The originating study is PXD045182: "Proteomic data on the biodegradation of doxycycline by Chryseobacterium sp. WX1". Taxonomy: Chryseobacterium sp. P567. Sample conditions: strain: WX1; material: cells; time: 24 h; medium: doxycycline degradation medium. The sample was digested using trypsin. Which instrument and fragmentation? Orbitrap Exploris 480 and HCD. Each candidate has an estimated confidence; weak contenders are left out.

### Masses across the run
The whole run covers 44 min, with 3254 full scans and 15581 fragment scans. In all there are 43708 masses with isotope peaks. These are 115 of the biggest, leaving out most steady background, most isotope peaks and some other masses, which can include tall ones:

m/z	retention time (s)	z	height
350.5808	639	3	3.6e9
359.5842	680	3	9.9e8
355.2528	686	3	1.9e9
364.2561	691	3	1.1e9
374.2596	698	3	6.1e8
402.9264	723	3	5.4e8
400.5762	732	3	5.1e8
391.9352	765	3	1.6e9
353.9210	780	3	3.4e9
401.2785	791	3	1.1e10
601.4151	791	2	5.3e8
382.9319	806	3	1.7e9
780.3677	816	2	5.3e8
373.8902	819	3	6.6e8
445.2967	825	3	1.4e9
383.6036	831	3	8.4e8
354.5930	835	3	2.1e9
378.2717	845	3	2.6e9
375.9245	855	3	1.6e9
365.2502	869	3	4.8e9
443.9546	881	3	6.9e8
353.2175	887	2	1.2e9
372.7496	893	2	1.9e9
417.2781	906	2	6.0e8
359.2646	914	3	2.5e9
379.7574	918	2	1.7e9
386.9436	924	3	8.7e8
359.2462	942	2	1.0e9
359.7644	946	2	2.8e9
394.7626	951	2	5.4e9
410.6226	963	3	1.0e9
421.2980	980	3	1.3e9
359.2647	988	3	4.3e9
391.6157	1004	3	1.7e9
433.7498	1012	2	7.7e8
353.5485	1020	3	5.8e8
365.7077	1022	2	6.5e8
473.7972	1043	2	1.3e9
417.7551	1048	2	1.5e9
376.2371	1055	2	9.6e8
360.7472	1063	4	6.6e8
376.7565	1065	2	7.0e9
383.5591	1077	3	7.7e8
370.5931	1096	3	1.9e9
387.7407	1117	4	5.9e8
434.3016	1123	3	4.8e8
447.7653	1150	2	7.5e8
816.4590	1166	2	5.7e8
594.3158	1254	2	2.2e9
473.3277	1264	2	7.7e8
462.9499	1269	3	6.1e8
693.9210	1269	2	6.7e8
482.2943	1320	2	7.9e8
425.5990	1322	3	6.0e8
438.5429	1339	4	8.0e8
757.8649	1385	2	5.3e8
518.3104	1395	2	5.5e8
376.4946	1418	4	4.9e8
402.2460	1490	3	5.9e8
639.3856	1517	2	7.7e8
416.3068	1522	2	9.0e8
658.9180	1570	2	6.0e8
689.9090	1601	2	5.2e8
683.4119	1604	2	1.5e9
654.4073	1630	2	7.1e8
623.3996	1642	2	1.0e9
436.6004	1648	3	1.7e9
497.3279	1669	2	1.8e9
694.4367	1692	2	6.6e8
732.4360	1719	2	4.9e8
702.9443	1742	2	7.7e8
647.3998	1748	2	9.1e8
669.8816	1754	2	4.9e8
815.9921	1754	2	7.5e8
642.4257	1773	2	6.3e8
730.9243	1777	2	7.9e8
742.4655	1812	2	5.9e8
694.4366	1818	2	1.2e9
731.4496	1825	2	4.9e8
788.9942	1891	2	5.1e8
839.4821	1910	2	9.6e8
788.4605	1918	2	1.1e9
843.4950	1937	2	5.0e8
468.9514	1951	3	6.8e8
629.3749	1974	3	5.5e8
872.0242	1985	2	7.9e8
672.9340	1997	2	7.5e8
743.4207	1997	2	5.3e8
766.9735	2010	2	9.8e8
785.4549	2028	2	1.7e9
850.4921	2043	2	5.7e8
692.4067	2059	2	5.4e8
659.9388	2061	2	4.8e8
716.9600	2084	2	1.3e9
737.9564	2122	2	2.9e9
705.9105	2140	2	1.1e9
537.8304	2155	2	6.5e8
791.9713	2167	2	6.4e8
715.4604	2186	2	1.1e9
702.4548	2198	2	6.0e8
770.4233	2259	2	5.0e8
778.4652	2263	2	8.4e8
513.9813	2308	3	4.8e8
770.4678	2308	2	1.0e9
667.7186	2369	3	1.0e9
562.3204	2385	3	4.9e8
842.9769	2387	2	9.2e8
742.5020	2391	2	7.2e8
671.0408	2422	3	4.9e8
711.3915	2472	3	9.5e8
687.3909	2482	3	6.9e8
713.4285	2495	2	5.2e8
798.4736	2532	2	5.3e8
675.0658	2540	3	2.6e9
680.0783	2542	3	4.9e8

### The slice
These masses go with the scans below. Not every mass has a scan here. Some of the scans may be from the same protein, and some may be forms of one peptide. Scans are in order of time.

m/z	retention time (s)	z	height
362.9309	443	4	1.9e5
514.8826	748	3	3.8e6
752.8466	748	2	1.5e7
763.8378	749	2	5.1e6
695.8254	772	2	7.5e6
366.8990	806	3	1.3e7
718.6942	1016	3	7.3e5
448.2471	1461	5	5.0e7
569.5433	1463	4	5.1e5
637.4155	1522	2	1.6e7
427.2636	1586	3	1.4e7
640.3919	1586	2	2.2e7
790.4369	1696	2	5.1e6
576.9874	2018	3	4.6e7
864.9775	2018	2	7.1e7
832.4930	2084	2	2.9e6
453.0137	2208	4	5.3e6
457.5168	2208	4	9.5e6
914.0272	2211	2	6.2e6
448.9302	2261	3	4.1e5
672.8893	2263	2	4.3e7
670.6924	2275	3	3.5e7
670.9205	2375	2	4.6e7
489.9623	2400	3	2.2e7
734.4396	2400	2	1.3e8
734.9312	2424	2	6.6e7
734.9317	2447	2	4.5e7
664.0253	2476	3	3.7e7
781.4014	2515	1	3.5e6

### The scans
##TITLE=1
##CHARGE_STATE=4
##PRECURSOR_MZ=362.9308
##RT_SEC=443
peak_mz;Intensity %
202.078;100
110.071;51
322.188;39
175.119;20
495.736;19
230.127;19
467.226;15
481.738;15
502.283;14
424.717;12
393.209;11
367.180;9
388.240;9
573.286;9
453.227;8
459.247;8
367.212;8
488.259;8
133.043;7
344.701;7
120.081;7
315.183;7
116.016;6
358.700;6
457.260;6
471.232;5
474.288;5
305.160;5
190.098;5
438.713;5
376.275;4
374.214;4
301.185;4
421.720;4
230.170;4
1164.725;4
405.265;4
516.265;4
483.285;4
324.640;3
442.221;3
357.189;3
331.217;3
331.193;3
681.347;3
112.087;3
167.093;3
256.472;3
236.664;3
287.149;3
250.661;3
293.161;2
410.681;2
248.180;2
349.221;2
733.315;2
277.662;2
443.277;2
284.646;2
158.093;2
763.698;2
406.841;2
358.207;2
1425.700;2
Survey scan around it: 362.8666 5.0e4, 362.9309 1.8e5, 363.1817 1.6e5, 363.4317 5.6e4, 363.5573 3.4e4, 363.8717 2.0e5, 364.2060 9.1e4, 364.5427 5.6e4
Peak identities:
imm H: 110.071
imm R-NH3: 112.087
imm F: 120.081
imm C(cam): 133.043
y(1)-NH3: 158.093
y(1): 175.119
y(3)²⁺: 230.127
whole tag: 230.170
b(2)²⁺: 250.661
y(5)²⁺: 287.149
y(2)-NH3: 305.160
b(3)²⁺: 315.183
y(2): 322.188
b(4)²⁺: 358.700
y(7)²⁺: 410.681
b(5)²⁺: 438.713
y(3)-NH3: 442.221
y(3): 459.247
b(6)²⁺: 467.226
b(2)-NH3: 483.285
b(7)²⁺: 495.736
y(4): 516.265
y(5): 573.286
y(6): 733.315
Peptide candidates:
1. (tmt)-RNESC(cam)GGHFR [firm, 99%]

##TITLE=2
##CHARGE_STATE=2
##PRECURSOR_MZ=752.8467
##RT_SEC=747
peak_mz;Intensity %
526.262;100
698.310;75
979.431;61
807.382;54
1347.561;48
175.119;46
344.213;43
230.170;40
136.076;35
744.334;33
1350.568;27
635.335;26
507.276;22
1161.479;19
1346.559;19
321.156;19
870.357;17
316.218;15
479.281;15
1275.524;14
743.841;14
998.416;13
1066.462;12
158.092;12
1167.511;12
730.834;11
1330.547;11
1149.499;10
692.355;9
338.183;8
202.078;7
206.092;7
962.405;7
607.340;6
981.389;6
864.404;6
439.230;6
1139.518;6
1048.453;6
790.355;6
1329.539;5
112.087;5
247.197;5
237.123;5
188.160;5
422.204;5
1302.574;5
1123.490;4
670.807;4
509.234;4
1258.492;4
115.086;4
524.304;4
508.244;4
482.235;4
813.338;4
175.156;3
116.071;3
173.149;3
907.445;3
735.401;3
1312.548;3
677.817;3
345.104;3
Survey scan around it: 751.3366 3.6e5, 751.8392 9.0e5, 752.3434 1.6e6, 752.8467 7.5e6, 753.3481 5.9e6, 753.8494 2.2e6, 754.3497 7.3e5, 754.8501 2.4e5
Peak identities:
imm R-NH3: 112.087
imm Y: 136.076
y(1)-NH3: 158.092
y(1): 175.119
whole tag: 230.170
a(1): 316.218
y(2)-NH3: 321.156
y(2): 338.183
b(1): 344.213
int. GDGD: 345.104
y(3)-NH3: 422.204
y(3): 439.230
a(2): 479.281
b(2): 507.276
y(4)-NH3: 509.234
y(4): 526.262
a(3): 607.340
b(3): 635.335
b(4): 692.355
y(6): 698.310
precursor-H2O²⁺: 743.841
precursor-NH3²⁺: 744.334
b(5)-NH3: 790.355
b(5): 807.382
y(7): 813.338
b(6): 864.404
y(8): 870.357
b(7)-NH3: 962.405
b(7): 979.431
y(9)-NH3: 981.389
y(9): 998.416
b(8)-H2O: 1048.453
b(8): 1066.462
a(9): 1139.518
b(9)-H2O: 1149.499
y(10): 1161.479
b(9): 1167.511
Peptide candidates:
1. (tmt)-NYQGDGDSTYR [firm, 99%]

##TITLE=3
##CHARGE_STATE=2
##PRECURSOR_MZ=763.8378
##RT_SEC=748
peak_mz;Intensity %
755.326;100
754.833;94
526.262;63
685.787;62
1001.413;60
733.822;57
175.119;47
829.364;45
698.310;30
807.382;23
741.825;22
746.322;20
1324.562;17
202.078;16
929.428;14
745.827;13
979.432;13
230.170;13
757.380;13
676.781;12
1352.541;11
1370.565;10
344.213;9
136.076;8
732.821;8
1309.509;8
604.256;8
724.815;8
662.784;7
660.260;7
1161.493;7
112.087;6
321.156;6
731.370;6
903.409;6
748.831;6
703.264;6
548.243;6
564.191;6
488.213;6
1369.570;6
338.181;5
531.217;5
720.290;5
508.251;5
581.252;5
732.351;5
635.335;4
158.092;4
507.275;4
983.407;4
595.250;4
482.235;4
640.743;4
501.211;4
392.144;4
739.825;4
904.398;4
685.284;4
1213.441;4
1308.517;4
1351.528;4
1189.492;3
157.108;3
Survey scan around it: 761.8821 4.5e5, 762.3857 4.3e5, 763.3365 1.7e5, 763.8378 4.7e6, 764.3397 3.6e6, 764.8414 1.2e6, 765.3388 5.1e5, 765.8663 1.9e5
Compared with scan 2, this peptide measures about 21.98 Da heavier. The peaks in common include that scan's b(1), b(2), b(3), y(1), y(2), y(4) and y(6). Moved by the same mass: scan 2's b(5) to 829.364, b(7) to 1001.413, b(9) to 1189.492.
Peak identities:
imm R-NH3: 112.087
imm Y: 136.076
y(1)-H2O: 157.108
y(1)-NH3: 158.092
y(1): 175.119
whole tag: 230.170
y(2)-NH3: 321.156
y(2): 338.181
b(1): 344.213
b(2): 507.275
y(4)-H2O: 508.251
y(4): 526.262
b(3): 635.335
y(6): 698.310
precursor-H2O²⁺: 754.833
precursor-NH3²⁺: 755.326
b(5): 829.364
b(7)-H2O: 983.407
b(7): 1001.413
a(9): 1161.493
b(9): 1189.492
Peptide candidates:
1. (tmt)-NYQGDGDSTYR + a sodium ion in place of a proton (+21.982 Da) (site open) [good, 90%]

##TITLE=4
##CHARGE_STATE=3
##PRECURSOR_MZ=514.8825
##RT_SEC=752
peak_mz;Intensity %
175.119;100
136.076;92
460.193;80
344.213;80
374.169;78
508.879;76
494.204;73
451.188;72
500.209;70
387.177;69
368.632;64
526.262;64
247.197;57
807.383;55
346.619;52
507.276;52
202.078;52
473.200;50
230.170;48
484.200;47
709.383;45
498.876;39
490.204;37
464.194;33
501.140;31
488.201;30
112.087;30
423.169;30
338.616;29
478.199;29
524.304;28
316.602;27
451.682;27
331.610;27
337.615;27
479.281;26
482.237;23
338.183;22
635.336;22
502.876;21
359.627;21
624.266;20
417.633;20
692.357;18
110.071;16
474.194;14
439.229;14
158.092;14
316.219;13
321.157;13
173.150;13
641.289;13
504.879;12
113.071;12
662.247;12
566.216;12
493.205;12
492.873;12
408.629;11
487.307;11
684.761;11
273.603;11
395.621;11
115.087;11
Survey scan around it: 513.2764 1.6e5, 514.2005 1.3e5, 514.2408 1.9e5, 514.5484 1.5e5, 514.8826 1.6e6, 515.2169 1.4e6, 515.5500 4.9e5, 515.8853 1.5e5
Relative to scan 2, the neutral mass is about 37.95 Da heavier. Shared peaks include that scan's b(2), b(3), b(4), b(5), y(1), y(2), y(3) and y(4).
Peak identities:
imm R-NH3: 112.087
imm Y: 136.076
y(1)-NH3: 158.092
y(1): 175.119
whole tag: 230.170
a(1): 316.219
y(2)-NH3: 321.157
y(5)-NH3²⁺: 331.610
y(2): 338.183
b(1): 344.213
y(6)-H2O²⁺: 359.627
y(6)²⁺: 368.632
y(7)-NH3²⁺: 417.633
y(3): 439.229
a(2): 479.281
b(2): 507.276
precursor-H2O³⁺: 508.879
y(4): 526.262
b(3): 635.336
b(4): 692.357
b(5): 807.383
Peptide candidates:
1. (tmt)-NYQGDGDSTYR + a calcium ion in place of two protons (+37.947 Da) (site open) [good, 90%]

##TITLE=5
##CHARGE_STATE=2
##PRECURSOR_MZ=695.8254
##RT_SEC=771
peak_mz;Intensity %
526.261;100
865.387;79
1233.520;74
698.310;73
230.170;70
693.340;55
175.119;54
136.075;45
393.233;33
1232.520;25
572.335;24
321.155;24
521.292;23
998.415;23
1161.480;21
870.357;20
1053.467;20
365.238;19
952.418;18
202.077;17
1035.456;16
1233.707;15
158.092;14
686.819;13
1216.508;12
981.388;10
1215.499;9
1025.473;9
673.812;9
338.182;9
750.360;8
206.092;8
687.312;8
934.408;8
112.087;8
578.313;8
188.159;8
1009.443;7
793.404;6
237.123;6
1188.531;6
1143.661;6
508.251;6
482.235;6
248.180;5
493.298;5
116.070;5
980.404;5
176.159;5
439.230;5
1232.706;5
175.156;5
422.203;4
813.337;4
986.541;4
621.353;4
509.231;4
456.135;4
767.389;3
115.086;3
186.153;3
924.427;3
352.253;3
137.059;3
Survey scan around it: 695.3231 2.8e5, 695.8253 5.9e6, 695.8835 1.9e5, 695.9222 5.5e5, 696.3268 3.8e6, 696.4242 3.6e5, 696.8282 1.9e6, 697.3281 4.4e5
Relative to scan 2, the neutral mass is about 114.04 Da lighter. Recurring here: that scan's y(1), y(2), y(3), y(4), y(6), y(7), y(8) and y(9). Shifted by that mass: scan 2's b(2) to 393.233 (b(1) here), b(3) to 521.292 (b(2) here), b(4) to 578.313 (b(3) here), b(5) to 693.340 (b(4) here), b(6) to 750.360 (b(5) here).
Peak identities:
imm R-NH3: 112.087
imm Y: 136.075
y(1)-NH3: 158.092
y(1): 175.119
whole tag: 230.170
y(2)-NH3: 321.155
y(2): 338.182
a(1): 365.238
b(1): 393.233
y(3)-NH3: 422.203
y(3): 439.230
a(2): 493.298
y(4)-H2O: 508.251
y(4)-NH3: 509.231
b(2): 521.292
y(4): 526.261
b(3): 578.313
precursor-H2O²⁺: 686.819
precursor-NH3²⁺: 687.312
b(4): 693.340
y(6): 698.310
b(5): 750.360
y(7): 813.337
b(6): 865.387
y(8): 870.357
a(7): 924.427
b(7)-H2O: 934.408
b(7): 952.418
y(9)-H2O: 980.404
y(9)-NH3: 981.388
y(9): 998.415
a(8): 1025.473
b(8)-H2O: 1035.456
b(8): 1053.467
Peptide candidates:
1. (tmt)-YQGDGDSTYR [firm, 99%]

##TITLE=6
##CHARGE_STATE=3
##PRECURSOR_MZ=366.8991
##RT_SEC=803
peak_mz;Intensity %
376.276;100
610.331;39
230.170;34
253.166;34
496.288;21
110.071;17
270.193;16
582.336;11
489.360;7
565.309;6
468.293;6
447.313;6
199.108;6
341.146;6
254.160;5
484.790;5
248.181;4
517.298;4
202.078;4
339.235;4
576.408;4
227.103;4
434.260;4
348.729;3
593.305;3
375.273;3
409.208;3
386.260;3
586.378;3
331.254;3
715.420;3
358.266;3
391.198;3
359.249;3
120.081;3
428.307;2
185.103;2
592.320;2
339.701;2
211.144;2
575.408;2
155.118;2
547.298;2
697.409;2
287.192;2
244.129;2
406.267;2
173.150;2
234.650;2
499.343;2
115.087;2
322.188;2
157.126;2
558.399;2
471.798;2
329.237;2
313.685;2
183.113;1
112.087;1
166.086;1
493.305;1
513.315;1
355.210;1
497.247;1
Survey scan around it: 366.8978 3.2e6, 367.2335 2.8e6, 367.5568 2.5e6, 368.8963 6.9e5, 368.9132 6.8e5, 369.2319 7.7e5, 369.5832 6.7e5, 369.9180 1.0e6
Peak identities:
imm R-NH3: 112.087
int. PE-CO: 199.108
int. PE: 227.103
whole tag: 230.170
b(2)-NH3: 253.166
int. RP: 254.160
b(2): 270.193
int. PEN: 341.146
y(1)-H2O: 358.266
y(1)-NH3: 359.249
y(1): 376.276
a(4): 468.293
y(6)-NH3²⁺: 484.790
y(2): 489.360
y(6)²⁺: 493.305
b(4): 496.288
int. RPEN: 497.247
a(5): 582.336
y(3)-NH3: 586.378
b(5)-H2O: 592.320
b(5)-NH3: 593.305
b(5): 610.331
y(4)-NH3: 715.420
Peptide candidates:
1. LRPENIK(tmt) [firm, 99%]

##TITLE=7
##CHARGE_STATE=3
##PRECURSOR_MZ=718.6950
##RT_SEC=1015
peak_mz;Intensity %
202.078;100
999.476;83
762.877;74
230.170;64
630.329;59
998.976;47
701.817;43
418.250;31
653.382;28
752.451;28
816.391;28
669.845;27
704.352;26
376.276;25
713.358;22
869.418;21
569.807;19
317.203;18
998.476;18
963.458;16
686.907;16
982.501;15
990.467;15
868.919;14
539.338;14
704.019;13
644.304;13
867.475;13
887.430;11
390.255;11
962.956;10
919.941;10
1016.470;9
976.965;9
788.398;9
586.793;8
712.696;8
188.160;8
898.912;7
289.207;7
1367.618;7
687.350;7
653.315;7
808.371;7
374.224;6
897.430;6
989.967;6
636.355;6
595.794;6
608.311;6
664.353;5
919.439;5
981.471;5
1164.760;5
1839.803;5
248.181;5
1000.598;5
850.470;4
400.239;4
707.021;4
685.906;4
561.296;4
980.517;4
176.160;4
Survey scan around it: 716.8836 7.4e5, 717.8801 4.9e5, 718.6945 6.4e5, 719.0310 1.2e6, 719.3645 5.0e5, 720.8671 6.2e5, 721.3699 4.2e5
Peak identities:
whole tag: 230.170
a(1): 289.207
b(1): 317.203
y(1): 376.276
a(2): 390.255
b(2)-H2O: 400.239
b(2): 418.250
y(2): 539.338
y(7)-NH3²⁺: 561.296
y(7)²⁺: 569.807
b(9)²⁺: 586.793
b(4): 630.329
y(3)-NH3: 636.355
b(10)²⁺: 644.304
y(3): 653.382
y(9)²⁺: 669.845
b(5): 687.350
b(11)²⁺: 701.817
precursor-H2O³⁺: 712.696
y(4): 752.451
y(11)²⁺: 762.877
a(6): 788.398
b(13)²⁺: 808.371
b(6): 816.391
y(5): 867.475
y(13)²⁺: 868.919
b(7)-H2O: 869.418
b(7): 887.430
y(14)²⁺: 919.439
y(14)²⁺ isotope: 919.941
y(6): 982.501
b(8): 1016.470
Peptide candidates:
1. (tmt)-STPDGEAERDDVNYK(tmt) [firm, 99%]

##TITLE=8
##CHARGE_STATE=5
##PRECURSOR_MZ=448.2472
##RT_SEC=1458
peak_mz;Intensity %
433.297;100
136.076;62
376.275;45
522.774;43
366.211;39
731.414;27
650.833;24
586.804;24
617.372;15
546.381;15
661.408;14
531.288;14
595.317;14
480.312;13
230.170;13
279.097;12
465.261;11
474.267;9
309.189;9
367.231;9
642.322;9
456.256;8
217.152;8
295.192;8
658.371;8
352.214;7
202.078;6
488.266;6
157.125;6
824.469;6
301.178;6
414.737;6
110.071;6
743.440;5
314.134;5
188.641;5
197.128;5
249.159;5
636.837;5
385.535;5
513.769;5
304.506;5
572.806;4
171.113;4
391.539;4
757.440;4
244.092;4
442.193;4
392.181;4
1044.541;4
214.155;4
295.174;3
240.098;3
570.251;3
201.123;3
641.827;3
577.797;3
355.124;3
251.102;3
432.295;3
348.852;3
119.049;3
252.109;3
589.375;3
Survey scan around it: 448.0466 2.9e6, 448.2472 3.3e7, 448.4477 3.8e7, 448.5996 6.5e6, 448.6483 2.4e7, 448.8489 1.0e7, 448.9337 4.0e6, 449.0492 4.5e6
Peak identities:
imm H: 110.071
imm Y: 136.076
int. LG: 171.113
y(1)²⁺: 188.641
y(2)²⁺: 217.152
whole tag: 230.170
int. DQ: 244.092
int. YD-CO: 251.102
int. HN: 252.109
int. YD: 279.097
b(3)²⁺: 309.189
int. PTD: 314.134
b(7)³⁺: 348.852
b(4)²⁺: 366.211
b(1): 367.231
y(1): 376.275
b(8)³⁺: 391.539
int. IYD: 392.181
b(5)²⁺: 414.737
y(2): 433.297
int. PTDQ: 442.193
b(6)-H2O²⁺: 456.256
b(6)²⁺: 465.261
b(2): 480.312
b(7)-H2O²⁺: 513.769
b(7)²⁺: 522.774
y(3): 546.381
int. PTDQQ: 570.251
b(8)-H2O²⁺: 577.797
b(8)²⁺: 586.804
a(3): 589.375
b(3): 617.372
b(9)-H2O²⁺: 641.827
b(9)-NH3²⁺: 642.322
b(9)²⁺: 650.833
y(4): 661.408
b(4): 731.414
y(5): 824.469
b(7): 1044.541
Peptide candidates:
1. (tmt)-HIHNPTDQQIYDLGK(tmt) [tentative, 50%]
2. (tmt)-HLHNPTDQQIYDLGK(tmt) [tentative, 50%]
The I/L forms fit the peaks equally well.

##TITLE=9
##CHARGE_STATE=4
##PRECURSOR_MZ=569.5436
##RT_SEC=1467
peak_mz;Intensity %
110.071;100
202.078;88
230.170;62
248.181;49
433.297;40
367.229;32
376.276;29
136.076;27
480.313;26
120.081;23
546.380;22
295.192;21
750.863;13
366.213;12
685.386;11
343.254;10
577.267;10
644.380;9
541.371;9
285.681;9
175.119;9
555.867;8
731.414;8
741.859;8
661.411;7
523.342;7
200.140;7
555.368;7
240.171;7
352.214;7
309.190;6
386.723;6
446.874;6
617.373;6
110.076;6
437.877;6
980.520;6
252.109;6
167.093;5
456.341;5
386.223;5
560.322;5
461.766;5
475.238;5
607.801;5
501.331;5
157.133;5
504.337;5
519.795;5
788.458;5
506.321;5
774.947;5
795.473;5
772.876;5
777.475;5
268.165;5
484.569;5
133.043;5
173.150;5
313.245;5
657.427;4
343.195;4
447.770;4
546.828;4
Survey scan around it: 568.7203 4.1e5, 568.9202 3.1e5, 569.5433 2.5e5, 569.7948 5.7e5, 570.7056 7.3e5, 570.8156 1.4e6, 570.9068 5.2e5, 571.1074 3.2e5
Peak identities:
imm H: 110.071
imm Y: 136.076
whole tag: 230.170
int. HN: 252.109
b(3)²⁺: 309.190
b(4)²⁺: 366.213
b(1): 367.229
y(1): 376.276
y(2): 433.297
b(9)³⁺: 446.874
b(2): 480.313
b(10)³⁺: 484.569
y(3): 546.380
b(12)³⁺: 577.267
b(3): 617.373
y(4)-NH3: 644.380
y(4): 661.411
b(4): 731.414
y(11)²⁺: 772.876
Peptide candidates:
1. (tmt)-HIHNPTDQQIYDLGK(tmt) plus a calcium ion in place of two protons (+37.947 Da), site not determined [tentative, 45%]
2. (tmt)-HLHNPTDQQIYDLGK(tmt) with a calcium ion in place of two protons (+37.947 Da); the site is not settled [tentative, 45%]
The I/L forms fit the peaks equally well.

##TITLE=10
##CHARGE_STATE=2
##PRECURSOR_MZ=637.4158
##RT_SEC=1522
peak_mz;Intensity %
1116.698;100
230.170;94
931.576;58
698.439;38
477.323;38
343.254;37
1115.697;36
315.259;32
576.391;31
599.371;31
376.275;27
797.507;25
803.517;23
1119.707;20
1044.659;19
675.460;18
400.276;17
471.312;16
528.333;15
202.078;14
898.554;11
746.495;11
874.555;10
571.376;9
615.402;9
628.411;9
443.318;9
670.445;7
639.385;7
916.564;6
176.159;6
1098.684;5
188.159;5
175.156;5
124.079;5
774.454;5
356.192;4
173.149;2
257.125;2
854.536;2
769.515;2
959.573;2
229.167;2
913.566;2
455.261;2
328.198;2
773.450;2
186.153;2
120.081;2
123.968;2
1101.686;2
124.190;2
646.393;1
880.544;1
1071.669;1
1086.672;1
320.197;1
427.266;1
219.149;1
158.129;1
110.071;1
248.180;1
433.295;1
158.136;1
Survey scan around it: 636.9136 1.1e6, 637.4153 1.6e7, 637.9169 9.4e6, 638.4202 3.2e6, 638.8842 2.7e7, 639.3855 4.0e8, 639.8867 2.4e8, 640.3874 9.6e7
Peak identities:
whole tag: 230.170
int. GAGA: 257.125
a(1): 315.259
b(1): 343.254
y(1): 376.275
b(2): 400.276
a(3): 443.318
b(3): 471.312
y(2): 477.323
b(4): 528.333
a(5): 571.376
y(3): 576.391
b(5): 599.371
precursor-H2O²⁺: 628.411
a(6): 670.445
y(4): 675.460
b(6): 698.439
y(5): 746.495
a(7): 769.515
b(7): 797.507
y(6): 803.517
y(7): 874.555
b(8)-H2O: 880.544
b(8): 898.554
y(8)-H2O: 913.566
y(8): 931.576
Peptide candidates:
1. (tmt)-IGAGAVVTK(tmt) [firm, 99%]

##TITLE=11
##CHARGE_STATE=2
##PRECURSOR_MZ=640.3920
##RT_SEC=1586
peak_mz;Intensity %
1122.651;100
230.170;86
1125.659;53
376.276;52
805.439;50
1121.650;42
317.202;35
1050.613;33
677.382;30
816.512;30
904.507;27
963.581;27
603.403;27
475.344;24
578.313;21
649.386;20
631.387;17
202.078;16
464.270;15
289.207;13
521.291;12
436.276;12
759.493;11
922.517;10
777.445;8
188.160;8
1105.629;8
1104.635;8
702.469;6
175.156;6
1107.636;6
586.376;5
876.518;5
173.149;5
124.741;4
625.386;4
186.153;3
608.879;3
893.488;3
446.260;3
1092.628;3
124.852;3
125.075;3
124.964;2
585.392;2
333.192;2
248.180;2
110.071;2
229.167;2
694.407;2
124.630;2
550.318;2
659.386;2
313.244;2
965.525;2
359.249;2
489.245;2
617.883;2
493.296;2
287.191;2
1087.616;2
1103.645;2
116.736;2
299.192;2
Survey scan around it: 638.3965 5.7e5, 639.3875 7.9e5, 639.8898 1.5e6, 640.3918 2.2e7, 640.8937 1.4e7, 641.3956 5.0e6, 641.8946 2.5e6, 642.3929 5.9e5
Peak identities:
whole tag: 230.170
a(1): 289.207
b(1): 317.202
y(1)-NH3: 359.249
y(1): 376.276
a(2): 436.276
b(2)-H2O: 446.260
b(2): 464.270
y(2): 475.344
a(3): 493.296
b(3): 521.291
a(4): 550.318
b(4): 578.313
y(3)-H2O: 585.392
y(3)-NH3: 586.376
y(3): 603.403
precursor-H2O²⁺: 631.387
a(5): 649.386
b(5): 677.382
y(4): 702.469
y(5): 759.493
a(6): 777.445
b(6): 805.439
y(6): 816.512
a(7): 876.518
b(7): 904.507
y(7): 963.581
Peptide candidates:
1. (tmt)-SFGGVQVK(tmt) [firm, 99%]

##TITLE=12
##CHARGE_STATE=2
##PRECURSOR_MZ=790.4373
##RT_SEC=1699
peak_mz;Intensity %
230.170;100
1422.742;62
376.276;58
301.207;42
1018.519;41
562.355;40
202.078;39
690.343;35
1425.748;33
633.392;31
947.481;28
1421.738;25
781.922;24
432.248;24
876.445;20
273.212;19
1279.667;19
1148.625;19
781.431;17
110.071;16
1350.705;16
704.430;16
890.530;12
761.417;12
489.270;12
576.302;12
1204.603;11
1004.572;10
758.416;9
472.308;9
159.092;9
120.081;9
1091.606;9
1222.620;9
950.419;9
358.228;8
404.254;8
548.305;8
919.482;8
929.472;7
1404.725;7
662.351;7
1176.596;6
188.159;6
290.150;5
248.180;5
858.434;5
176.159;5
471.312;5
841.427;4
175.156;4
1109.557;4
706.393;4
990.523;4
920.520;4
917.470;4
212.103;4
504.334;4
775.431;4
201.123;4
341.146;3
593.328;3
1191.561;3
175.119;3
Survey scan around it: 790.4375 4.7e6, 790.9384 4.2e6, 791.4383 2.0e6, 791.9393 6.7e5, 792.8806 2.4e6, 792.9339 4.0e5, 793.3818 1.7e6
Peak identities:
imm W: 159.092
whole tag: 230.170
a(1): 273.212
b(1): 301.207
y(1): 376.276
a(2): 404.254
b(2): 432.248
b(3): 489.270
a(4): 548.305
y(2): 562.355
b(4): 576.302
y(3): 633.392
a(5): 662.351
b(5): 690.343
y(4): 704.430
precursor-H2O²⁺: 781.431
precursor-NH3²⁺: 781.922
b(7)-H2O: 858.434
b(7): 876.445
y(6): 890.530
a(8): 919.482
b(8)-H2O: 929.472
b(8): 947.481
a(9): 990.523
y(7): 1004.572
b(9): 1018.519
y(8): 1091.606
y(9): 1148.625
a(10): 1176.596
b(10): 1204.603
y(10): 1279.667
Peptide candidates:
1. (tmt)-AMGSNVSAAWK(tmt) [firm, 99%]

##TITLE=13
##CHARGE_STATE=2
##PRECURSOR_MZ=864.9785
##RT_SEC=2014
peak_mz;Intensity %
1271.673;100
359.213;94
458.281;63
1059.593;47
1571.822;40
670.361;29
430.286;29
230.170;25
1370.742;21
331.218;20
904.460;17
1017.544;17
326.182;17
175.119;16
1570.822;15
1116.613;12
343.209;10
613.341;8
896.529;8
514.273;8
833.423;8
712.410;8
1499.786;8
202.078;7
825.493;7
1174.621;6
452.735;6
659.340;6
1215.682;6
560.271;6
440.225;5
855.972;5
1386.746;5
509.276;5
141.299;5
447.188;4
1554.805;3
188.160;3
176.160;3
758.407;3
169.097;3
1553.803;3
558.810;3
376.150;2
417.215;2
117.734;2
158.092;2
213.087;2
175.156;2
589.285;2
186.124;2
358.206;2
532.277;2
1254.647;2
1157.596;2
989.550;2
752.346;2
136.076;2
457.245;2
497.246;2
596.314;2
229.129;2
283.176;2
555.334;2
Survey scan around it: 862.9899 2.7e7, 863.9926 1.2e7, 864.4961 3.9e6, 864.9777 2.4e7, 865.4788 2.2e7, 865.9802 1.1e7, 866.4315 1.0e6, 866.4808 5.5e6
Peak identities:
imm Y: 136.076
y(1)-NH3: 158.092
int. PA: 169.097
y(1): 175.119
int. PD: 213.087
y(2)-NH3: 229.129
whole tag: 230.170
y(3)-NH3: 326.182
a(1): 331.218
y(3): 343.209
b(1): 359.213
int. PDY: 376.150
a(2): 430.286
y(4)-NH3: 440.225
int. PDYA: 447.188
b(2): 458.281
y(5)-NH3: 497.246
y(5): 514.273
b(3): 555.334
int. PDYAL: 560.271
y(6)-NH3: 596.314
y(6): 613.341
int. PDYALV: 659.340
b(4): 670.361
y(7): 712.410
y(8): 825.493
b(5): 833.423
precursor-H2O²⁺: 855.972
y(9): 896.529
b(6): 904.460
a(7): 989.550
b(7): 1017.544
y(10): 1059.593
b(8): 1116.613
y(11)-NH3: 1157.596
y(11): 1174.621
b(9): 1215.682
y(12)-NH3: 1254.647
y(12): 1271.673
y(13): 1370.742
b(11): 1386.746
Peptide candidates:
1. (tmt)-EVPDYALVVGNPAR [firm, 99%]

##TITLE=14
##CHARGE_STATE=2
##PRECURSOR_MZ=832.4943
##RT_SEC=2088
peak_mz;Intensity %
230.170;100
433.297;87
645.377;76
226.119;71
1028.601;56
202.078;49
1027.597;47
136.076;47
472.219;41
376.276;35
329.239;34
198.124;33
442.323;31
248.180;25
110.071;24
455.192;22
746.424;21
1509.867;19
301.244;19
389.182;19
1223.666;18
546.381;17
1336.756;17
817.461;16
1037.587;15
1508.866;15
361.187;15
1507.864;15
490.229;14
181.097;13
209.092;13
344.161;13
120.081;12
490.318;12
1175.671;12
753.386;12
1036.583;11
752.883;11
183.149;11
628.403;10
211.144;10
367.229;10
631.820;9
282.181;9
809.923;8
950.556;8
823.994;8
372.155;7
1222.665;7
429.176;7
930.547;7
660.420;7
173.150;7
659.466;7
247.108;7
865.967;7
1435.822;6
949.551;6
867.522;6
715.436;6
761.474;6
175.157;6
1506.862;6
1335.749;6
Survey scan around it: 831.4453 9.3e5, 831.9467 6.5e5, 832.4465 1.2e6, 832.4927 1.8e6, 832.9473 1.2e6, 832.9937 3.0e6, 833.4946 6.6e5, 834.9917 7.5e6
Peak identities:
whole tag: 230.170
a(1): 301.244
b(1): 329.239
y(1): 376.276
b(2): 442.323
y(2): 490.318
b(3): 628.403
y(4): 660.420
b(4): 715.436
y(5): 761.474
y(7): 949.551
y(8): 1036.583
y(9): 1222.665
y(10): 1335.749
Peptide candidates:
1. (tmt)-VLWSTSTGLNK(tmt) [firm, 99%]

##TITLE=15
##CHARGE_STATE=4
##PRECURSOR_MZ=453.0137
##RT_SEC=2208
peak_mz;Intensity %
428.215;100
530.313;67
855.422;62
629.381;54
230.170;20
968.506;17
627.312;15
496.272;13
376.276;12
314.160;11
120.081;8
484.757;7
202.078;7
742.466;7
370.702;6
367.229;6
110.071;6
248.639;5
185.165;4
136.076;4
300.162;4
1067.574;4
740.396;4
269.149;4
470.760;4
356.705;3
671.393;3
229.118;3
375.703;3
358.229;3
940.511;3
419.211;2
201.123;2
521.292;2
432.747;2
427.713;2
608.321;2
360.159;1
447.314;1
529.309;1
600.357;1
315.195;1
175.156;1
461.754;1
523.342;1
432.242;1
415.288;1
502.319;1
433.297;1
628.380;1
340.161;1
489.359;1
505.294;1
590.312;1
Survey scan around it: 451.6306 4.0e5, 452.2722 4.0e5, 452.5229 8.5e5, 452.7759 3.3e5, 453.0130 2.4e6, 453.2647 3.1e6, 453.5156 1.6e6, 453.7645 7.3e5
Peak identities:
imm H: 110.071
int. LD-CO: 201.123
int. LD: 229.118
whole tag: 230.170
b(2)²⁺: 248.639
b(3)²⁺: 314.160
y(4)²⁺: 315.195
int. MLD: 360.159
b(1): 367.229
b(4)²⁺: 370.702
y(1): 376.276
y(2)-H2O: 415.288
b(5)-H2O²⁺: 419.211
b(5)²⁺: 428.215
y(2): 433.297
b(6)²⁺: 484.757
b(2): 496.272
y(3): 530.313
b(3): 627.312
y(4): 629.381
b(4): 740.396
y(5): 742.466
b(5): 855.422
a(6): 940.511
b(6): 968.506
b(7): 1067.574
Peptide candidates:
1. (tmt)-HEMLDLVIVD(-h2o)GK(tmt) [good, 90%]

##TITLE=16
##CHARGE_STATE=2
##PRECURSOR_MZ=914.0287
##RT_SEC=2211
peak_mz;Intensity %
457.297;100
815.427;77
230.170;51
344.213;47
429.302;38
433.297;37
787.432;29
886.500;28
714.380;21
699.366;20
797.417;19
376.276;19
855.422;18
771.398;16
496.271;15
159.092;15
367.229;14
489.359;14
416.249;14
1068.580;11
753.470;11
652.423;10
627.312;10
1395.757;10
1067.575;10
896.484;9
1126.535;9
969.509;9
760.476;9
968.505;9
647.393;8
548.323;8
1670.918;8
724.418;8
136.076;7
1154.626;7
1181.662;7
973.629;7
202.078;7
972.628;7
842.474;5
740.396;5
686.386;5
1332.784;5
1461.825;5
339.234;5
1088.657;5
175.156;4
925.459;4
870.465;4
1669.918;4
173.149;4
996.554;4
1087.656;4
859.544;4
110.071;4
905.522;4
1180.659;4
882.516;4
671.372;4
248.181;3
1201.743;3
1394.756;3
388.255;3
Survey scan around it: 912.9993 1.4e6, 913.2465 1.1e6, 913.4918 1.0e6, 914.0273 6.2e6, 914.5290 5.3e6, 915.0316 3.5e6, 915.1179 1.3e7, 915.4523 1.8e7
Against scan 15, this peptide measures about 18.02 Da heavier. The peaks in common include scan 15's b(2), b(3), b(4), b(5), b(6), b(7), y(1) and y(2). Shifted by that mass: scan 15's y(3) to 548.323, y(4) to 647.393, y(5) to 760.476.
Peak identities:
imm H: 110.071
whole tag: 230.170
a(1): 339.234
b(1): 367.229
y(1): 376.276
y(2): 433.297
b(2): 496.271
y(3): 548.323
b(3): 627.312
y(4): 647.393
b(4): 740.396
y(5): 760.476
b(5): 855.422
y(6): 859.544
b(6): 968.505
b(6) isotope: 969.509
y(7): 972.628
y(7) isotope: 973.629
b(7): 1067.575
b(7) isotope: 1068.580
y(8): 1087.656
y(8) isotope: 1088.657
b(8): 1180.659
b(10): 1394.756
Peptide candidates:
1. (tmt)-HEMLDLVIVDGK(tmt) [firm, 99%]

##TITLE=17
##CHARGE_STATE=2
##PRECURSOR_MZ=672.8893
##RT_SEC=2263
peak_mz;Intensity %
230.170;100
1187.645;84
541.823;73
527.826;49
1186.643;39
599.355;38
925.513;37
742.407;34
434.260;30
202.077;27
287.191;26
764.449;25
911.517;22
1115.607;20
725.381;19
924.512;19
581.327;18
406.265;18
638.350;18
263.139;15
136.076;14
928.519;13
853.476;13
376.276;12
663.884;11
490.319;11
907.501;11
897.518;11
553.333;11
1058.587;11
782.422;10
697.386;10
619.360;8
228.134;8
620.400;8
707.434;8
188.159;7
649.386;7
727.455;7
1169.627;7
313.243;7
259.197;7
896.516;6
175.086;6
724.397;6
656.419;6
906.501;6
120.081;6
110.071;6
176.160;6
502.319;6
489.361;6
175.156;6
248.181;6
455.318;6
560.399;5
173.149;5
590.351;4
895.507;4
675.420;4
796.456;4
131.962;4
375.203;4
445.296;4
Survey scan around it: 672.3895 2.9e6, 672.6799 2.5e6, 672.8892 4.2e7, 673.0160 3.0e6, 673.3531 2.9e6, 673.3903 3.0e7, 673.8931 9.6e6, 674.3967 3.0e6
Peak identities:
imm F: 120.081
whole tag: 230.170
a(1): 259.197
y(2): 263.139
b(1): 287.191
a(2): 406.265
b(2): 434.260
int. GSK(tmt): 502.319
b(6)²⁺: 541.823
a(3): 553.333
b(3): 581.327
b(7)²⁺: 590.351
y(3): 620.400
b(4): 638.350
int. FGSK(tmt): 649.386
precursor-H2O²⁺: 663.884
a(5): 697.386
y(4): 707.434
b(5): 725.381
y(5): 764.449
y(6): 911.517
y(7): 1058.587
Peptide candidates:
1. (tmt)-GFFGSK(tmt)PF [firm, 99%]

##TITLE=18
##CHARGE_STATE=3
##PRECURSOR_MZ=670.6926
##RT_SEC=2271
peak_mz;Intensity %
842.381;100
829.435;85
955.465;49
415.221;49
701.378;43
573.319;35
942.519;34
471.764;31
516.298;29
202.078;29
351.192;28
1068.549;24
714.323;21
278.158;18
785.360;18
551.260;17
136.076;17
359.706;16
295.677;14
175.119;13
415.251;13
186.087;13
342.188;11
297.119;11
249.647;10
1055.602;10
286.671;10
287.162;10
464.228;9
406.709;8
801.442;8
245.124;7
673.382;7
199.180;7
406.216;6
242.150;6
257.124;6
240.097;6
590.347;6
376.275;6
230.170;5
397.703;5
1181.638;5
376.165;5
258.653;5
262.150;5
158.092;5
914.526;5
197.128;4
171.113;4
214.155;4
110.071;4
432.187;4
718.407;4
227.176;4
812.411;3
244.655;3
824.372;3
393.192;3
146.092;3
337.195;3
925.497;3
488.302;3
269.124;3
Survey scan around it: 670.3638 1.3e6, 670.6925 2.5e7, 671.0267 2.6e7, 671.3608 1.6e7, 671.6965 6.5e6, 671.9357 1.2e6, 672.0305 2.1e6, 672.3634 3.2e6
Peak identities:
imm Y: 136.076
y(1)-NH3: 158.092
int. LG: 171.113
y(1): 175.119
int. GQ: 186.087
int. LL-CO: 199.180
int. QL-CO: 214.155
int. LL: 227.176
whole tag: 230.170
int. QL: 242.150
y(2)-NH3: 245.124
int. QQ: 257.124
y(2): 262.150
y(3)-NH3: 376.165
y(3): 393.192
b(2): 415.251
y(4): 464.228
a(3): 488.302
b(3): 516.298
y(5): 551.260
b(4): 573.319
a(5): 673.382
b(5): 701.378
y(6): 714.323
y(7): 785.360
a(6): 801.442
b(6)-NH3: 812.411
y(8)-H2O: 824.372
b(6): 829.435
y(8): 842.381
a(7): 914.526
b(7)-NH3: 925.497
b(7): 942.519
y(9): 955.465
b(8): 1055.602
y(10): 1068.549
y(11): 1181.638
Peptide candidates:
1. (tmt)-GQTGQQLLLGAYSAMSR [firm, 99%]

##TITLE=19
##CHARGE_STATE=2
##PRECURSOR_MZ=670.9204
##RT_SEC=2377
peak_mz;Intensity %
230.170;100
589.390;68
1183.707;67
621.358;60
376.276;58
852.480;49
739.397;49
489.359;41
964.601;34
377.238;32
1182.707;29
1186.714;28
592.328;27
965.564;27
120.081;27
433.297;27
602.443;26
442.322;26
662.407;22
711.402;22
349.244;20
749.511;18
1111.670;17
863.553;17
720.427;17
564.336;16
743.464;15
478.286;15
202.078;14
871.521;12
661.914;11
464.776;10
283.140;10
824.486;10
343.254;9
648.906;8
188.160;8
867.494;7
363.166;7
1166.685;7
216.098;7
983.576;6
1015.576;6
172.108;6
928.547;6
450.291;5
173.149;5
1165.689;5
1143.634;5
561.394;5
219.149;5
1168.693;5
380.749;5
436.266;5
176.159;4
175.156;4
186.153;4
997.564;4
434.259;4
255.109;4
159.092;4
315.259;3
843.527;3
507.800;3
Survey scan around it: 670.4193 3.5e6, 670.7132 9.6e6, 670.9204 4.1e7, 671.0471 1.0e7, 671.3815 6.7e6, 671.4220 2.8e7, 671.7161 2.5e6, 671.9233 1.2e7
Peak identities:
imm F: 120.081
int. TN: 216.098
whole tag: 230.170
a(1): 349.244
int. TNF: 363.166
y(1): 376.276
b(1): 377.238
a(2): 450.291
b(2): 478.286
y(2): 489.359
a(3): 564.336
b(3): 592.328
y(3): 602.443
precursor-H2O²⁺: 661.914
precursor-NH3²⁺: 662.407
a(4): 711.402
b(4): 739.397
y(4): 749.511
a(5): 824.486
b(5): 852.480
y(5): 863.553
y(6): 964.601
b(6): 965.564
Peptide candidates:
1. (tmt)-FTNFIIK(tmt) [firm, 99%]

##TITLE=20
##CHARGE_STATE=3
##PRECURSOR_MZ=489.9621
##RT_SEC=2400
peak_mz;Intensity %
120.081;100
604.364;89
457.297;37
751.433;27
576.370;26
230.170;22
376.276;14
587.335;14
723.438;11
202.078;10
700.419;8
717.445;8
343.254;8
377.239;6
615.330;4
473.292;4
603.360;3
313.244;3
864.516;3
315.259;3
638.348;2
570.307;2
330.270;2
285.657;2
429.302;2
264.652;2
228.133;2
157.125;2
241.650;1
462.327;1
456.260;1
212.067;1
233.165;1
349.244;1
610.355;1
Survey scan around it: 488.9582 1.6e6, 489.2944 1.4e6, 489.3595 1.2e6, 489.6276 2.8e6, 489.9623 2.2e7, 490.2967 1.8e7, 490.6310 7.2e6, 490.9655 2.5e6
Peak identities:
imm F: 120.081
int. LN: 228.133
whole tag: 230.170
a(1): 315.259
b(1): 343.254
y(1): 376.276
a(2): 429.302
b(2): 457.297
y(2)-NH3: 473.292
a(3): 576.370
b(3)-NH3: 587.335
b(3): 604.364
y(4)-NH3: 700.419
y(4): 717.445
a(4): 723.438
b(4): 751.433
b(5): 864.516
Peptide candidates:
1. (tmt)-INFFLNNK(tmt) [firm, 99%]

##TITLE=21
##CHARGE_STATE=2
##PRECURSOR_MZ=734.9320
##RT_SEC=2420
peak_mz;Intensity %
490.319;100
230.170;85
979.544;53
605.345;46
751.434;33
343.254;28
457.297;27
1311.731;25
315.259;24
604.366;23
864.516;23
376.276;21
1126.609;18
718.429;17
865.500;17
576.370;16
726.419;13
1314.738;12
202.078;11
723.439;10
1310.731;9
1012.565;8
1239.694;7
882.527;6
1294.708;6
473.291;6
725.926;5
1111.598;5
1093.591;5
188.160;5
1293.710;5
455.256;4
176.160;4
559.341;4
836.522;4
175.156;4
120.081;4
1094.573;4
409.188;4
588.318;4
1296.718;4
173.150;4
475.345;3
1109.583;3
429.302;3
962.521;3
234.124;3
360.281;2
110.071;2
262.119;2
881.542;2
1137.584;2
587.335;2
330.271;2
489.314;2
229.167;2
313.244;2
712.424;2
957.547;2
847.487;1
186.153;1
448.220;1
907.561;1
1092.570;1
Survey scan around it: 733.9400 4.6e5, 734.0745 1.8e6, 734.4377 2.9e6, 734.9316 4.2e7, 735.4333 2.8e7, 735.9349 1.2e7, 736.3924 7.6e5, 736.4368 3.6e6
Relative to scan 20, the neutral mass is about 0.98 Da heavier. Recurring here: scan 20's b(1), b(2), b(3), b(4), b(5) and y(1). Moved by the same mass: scan 20's y(4) to 718.429.
Peak identities:
imm F: 120.081
whole tag: 230.170
int. NF-CO: 234.124
int. NF: 262.119
a(1): 315.259
b(1): 343.254
y(1): 376.276
int. NFF: 409.188
a(2): 429.302
b(2): 457.297
y(2)-NH3: 473.291
y(2): 490.319
a(3): 576.370
b(3)-NH3: 587.335
y(3)-NH3: 588.318
b(3): 604.366
y(3): 605.345
y(4): 718.429
a(4): 723.439
precursor-H2O²⁺: 725.926
precursor-NH3²⁺: 726.419
b(4): 751.434
a(5): 836.522
b(5)-NH3: 847.487
b(5): 864.516
y(5): 865.500
b(6)-NH3: 962.521
b(6): 979.544
y(6): 1012.565
b(7): 1093.591
y(7)-NH3: 1109.583
y(7): 1126.609
Peptide candidates:
1. (tmt)-INFFLN(deam)NK(tmt) [firm, 99%]

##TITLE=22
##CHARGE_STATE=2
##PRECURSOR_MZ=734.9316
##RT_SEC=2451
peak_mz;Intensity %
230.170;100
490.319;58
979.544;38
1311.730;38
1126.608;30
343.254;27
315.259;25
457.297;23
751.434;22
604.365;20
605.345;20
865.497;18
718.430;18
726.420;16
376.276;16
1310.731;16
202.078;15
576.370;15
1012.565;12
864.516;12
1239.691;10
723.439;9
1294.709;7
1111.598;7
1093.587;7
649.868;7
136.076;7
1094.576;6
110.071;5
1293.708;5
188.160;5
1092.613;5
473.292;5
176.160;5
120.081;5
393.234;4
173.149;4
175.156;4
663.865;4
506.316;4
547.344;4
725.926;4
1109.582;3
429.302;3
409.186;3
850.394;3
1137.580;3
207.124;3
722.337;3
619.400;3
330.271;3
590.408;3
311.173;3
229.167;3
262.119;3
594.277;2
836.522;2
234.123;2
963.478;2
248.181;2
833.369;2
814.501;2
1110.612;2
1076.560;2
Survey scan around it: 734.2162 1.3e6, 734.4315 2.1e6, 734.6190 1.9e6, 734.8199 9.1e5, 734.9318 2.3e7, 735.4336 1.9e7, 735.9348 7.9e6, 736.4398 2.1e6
The same precursor as scan 21. Shared peaks include that scan's b(7), y(1), y(2), y(3), y(4), y(5), y(6) and y(7).
Peak identities:
imm F: 120.081
whole tag: 230.170
int. NF-CO: 234.123
int. NF: 262.119
a(1): 315.259
b(1): 343.254
y(1): 376.276
int. NFF: 409.186
a(2): 429.302
b(2): 457.297
y(2)-NH3: 473.292
y(2): 490.319
a(3): 576.370
b(3): 604.365
y(3): 605.345
y(4): 718.430
a(4): 723.439
precursor-H2O²⁺: 725.926
precursor-NH3²⁺: 726.420
b(4): 751.434
a(5): 836.522
b(5): 864.516
y(5): 865.497
b(6): 979.544
y(6): 1012.565
b(7)-NH3: 1076.560
b(7): 1093.587
y(7)-NH3: 1109.582
y(7): 1126.608
Peptide candidates:
1. (tmt)-INFFLN(deam)NK(tmt) [firm, 99%]

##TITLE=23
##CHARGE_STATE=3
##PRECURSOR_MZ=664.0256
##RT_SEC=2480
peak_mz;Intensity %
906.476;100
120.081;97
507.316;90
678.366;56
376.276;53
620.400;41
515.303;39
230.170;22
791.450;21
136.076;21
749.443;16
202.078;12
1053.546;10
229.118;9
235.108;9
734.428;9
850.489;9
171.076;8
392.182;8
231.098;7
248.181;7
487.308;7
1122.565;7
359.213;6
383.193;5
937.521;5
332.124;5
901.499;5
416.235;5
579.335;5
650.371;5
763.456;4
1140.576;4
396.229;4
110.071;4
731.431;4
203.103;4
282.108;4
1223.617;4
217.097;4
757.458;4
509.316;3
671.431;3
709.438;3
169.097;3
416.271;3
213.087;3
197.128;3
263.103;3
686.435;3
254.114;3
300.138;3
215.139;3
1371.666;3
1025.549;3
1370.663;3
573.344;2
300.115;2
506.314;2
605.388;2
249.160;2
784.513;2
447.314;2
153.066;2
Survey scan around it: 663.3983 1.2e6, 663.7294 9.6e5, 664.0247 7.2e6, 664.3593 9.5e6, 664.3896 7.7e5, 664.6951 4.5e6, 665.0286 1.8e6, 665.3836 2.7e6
Peak identities:
imm F: 120.081
imm Y: 136.076
int. TE-CO: 203.103
int. TE-H2O: 213.087
int. FS-H2O: 217.097
int. LD: 229.118
whole tag: 230.170
int. TE: 231.098
int. FS: 235.108
int. DF: 263.103
b(1): 359.213
y(1): 376.276
int. YLD: 392.182
b(2): 416.235
a(3): 487.308
y(2): 507.316
b(3): 515.303
y(3): 620.400
a(4): 650.371
b(4): 678.366
y(4)-H2O: 731.431
y(4): 749.443
a(5): 763.456
b(5): 791.450
y(5): 850.489
b(6): 906.476
y(6): 937.521
a(7): 1025.549
b(7): 1053.546
b(8)-H2O: 1122.565
b(8): 1140.576
b(9)-H2O: 1223.617
b(10): 1370.663
b(10) isotope: 1371.666
Peptide candidates:
1. (tmt)-EGVYLDFSTEIMK(tmt) [firm, 99%]

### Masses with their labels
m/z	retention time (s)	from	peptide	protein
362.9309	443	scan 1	(tmt)-RNESC(cam)GGHFR	succinate dehydrogenase (A0A411DI48)
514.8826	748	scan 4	(tmt)-NYQGDGDSTYR with a calcium ion in place of two protons (+37.947 Da); the site is not settled	succinate dehydrogenase (A0A411DI48)
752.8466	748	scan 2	(tmt)-NYQGDGDSTYR	succinate dehydrogenase (A0A411DI48)
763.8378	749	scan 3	(tmt)-NYQGDGDSTYR with a sodium ion in place of a proton (+21.982 Da) (unlocalised)	succinate dehydrogenase (A0A411DI48)
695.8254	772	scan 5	(tmt)-YQGDGDSTYR	succinate dehydrogenase (A0A411DI48)
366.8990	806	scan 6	LRPENIK(tmt)	succinate dehydrogenase (A0A411DI48)
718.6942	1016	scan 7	(tmt)-STPDGEAERDDVNYK(tmt)	succinate dehydrogenase (A0A411DI48)
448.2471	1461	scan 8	(tmt)-HIHNPTDQQIYDLGK(tmt) (I or L uncertain)	succinate dehydrogenase (A0A411DI48)
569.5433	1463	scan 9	(tmt)-HIHNPTDQQIYDLGK(tmt) + a calcium ion in place of two protons (+37.947 Da) (site open) (I or L uncertain)	succinate dehydrogenase (A0A411DI48)
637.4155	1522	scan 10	(tmt)-IGAGAVVTK(tmt)	N-acetyltransferase (A0A411DJQ1)
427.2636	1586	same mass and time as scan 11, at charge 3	(tmt)-SFGGVQVK(tmt)	succinate dehydrogenase (A0A411DI48)
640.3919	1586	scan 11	(tmt)-SFGGVQVK(tmt)	succinate dehydrogenase (A0A411DI48)
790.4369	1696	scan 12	(tmt)-AMGSNVSAAWK(tmt)	succinate dehydrogenase (A0A411DI48)
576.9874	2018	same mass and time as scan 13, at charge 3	(tmt)-EVPDYALVVGNPAR	N-acetyltransferase (A0A411DJQ1)
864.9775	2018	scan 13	(tmt)-EVPDYALVVGNPAR	N-acetyltransferase (A0A411DJQ1)
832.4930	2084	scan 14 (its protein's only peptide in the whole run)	(tmt)-VLWSTSTGLNK(tmt)	bla-A (rests on one peptide)
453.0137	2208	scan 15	(tmt)-HEMLDLVIVD(-h2o)GK(tmt)	succinate dehydrogenase (A0A411DI48)
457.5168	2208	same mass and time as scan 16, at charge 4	(tmt)-HEMLDLVIVDGK(tmt)	succinate dehydrogenase (A0A411DI48)
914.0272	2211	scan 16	(tmt)-HEMLDLVIVDGK(tmt)	succinate dehydrogenase (A0A411DI48)
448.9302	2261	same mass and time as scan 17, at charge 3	(tmt)-GFFGSK(tmt)PF	ung
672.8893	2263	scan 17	(tmt)-GFFGSK(tmt)PF	ung
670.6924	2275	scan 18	(tmt)-GQTGQQLLLGAYSAMSR	succinate dehydrogenase (A0A411DI48)
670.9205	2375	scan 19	(tmt)-FTNFIIK(tmt)	a variant or close relative of ung
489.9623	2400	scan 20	(tmt)-INFFLNNK(tmt)	succinate dehydrogenase (A0A411DI48)
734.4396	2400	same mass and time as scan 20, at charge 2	(tmt)-INFFLNNK(tmt)	succinate dehydrogenase (A0A411DI48)
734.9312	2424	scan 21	(tmt)-INFFLN(deam)NK(tmt)	succinate dehydrogenase (A0A411DI48)
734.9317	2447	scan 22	(tmt)-INFFLN(deam)NK(tmt)	succinate dehydrogenase (A0A411DI48)
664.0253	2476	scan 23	(tmt)-EGVYLDFSTEIMK(tmt)	succinate dehydrogenase (A0A411DI48)
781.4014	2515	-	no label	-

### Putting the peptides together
- Scans 1, 2, 3, 4, 5, 6, 7, 8, 9, 11, 12, 15, 16, 18, 20, 21, 22 and 23: 12 peptides of succinate dehydrogenase (EU348_02085, A0A411DI48, Chryseobacterium indologenes). These scans cover residues 86-96, 147-154, 161-177, 190-201, 240-250, 311-317, 362-374, 384-398, 518-525, 608-617 and 621-635 of its 670 residues.
- Scans 10 and 13: 2 peptides of N-acetyltransferase (EU348_05085, A0A411DJQ1, Chryseobacterium indologenes). These scans cover residues 129-151 of its 190 residues.
- Scans 17 and 19: 2 peptides of Uracil-DNA glycosylase (ung, A0AAD0YVL8, Chryseobacterium indologenes) or of its close relatives.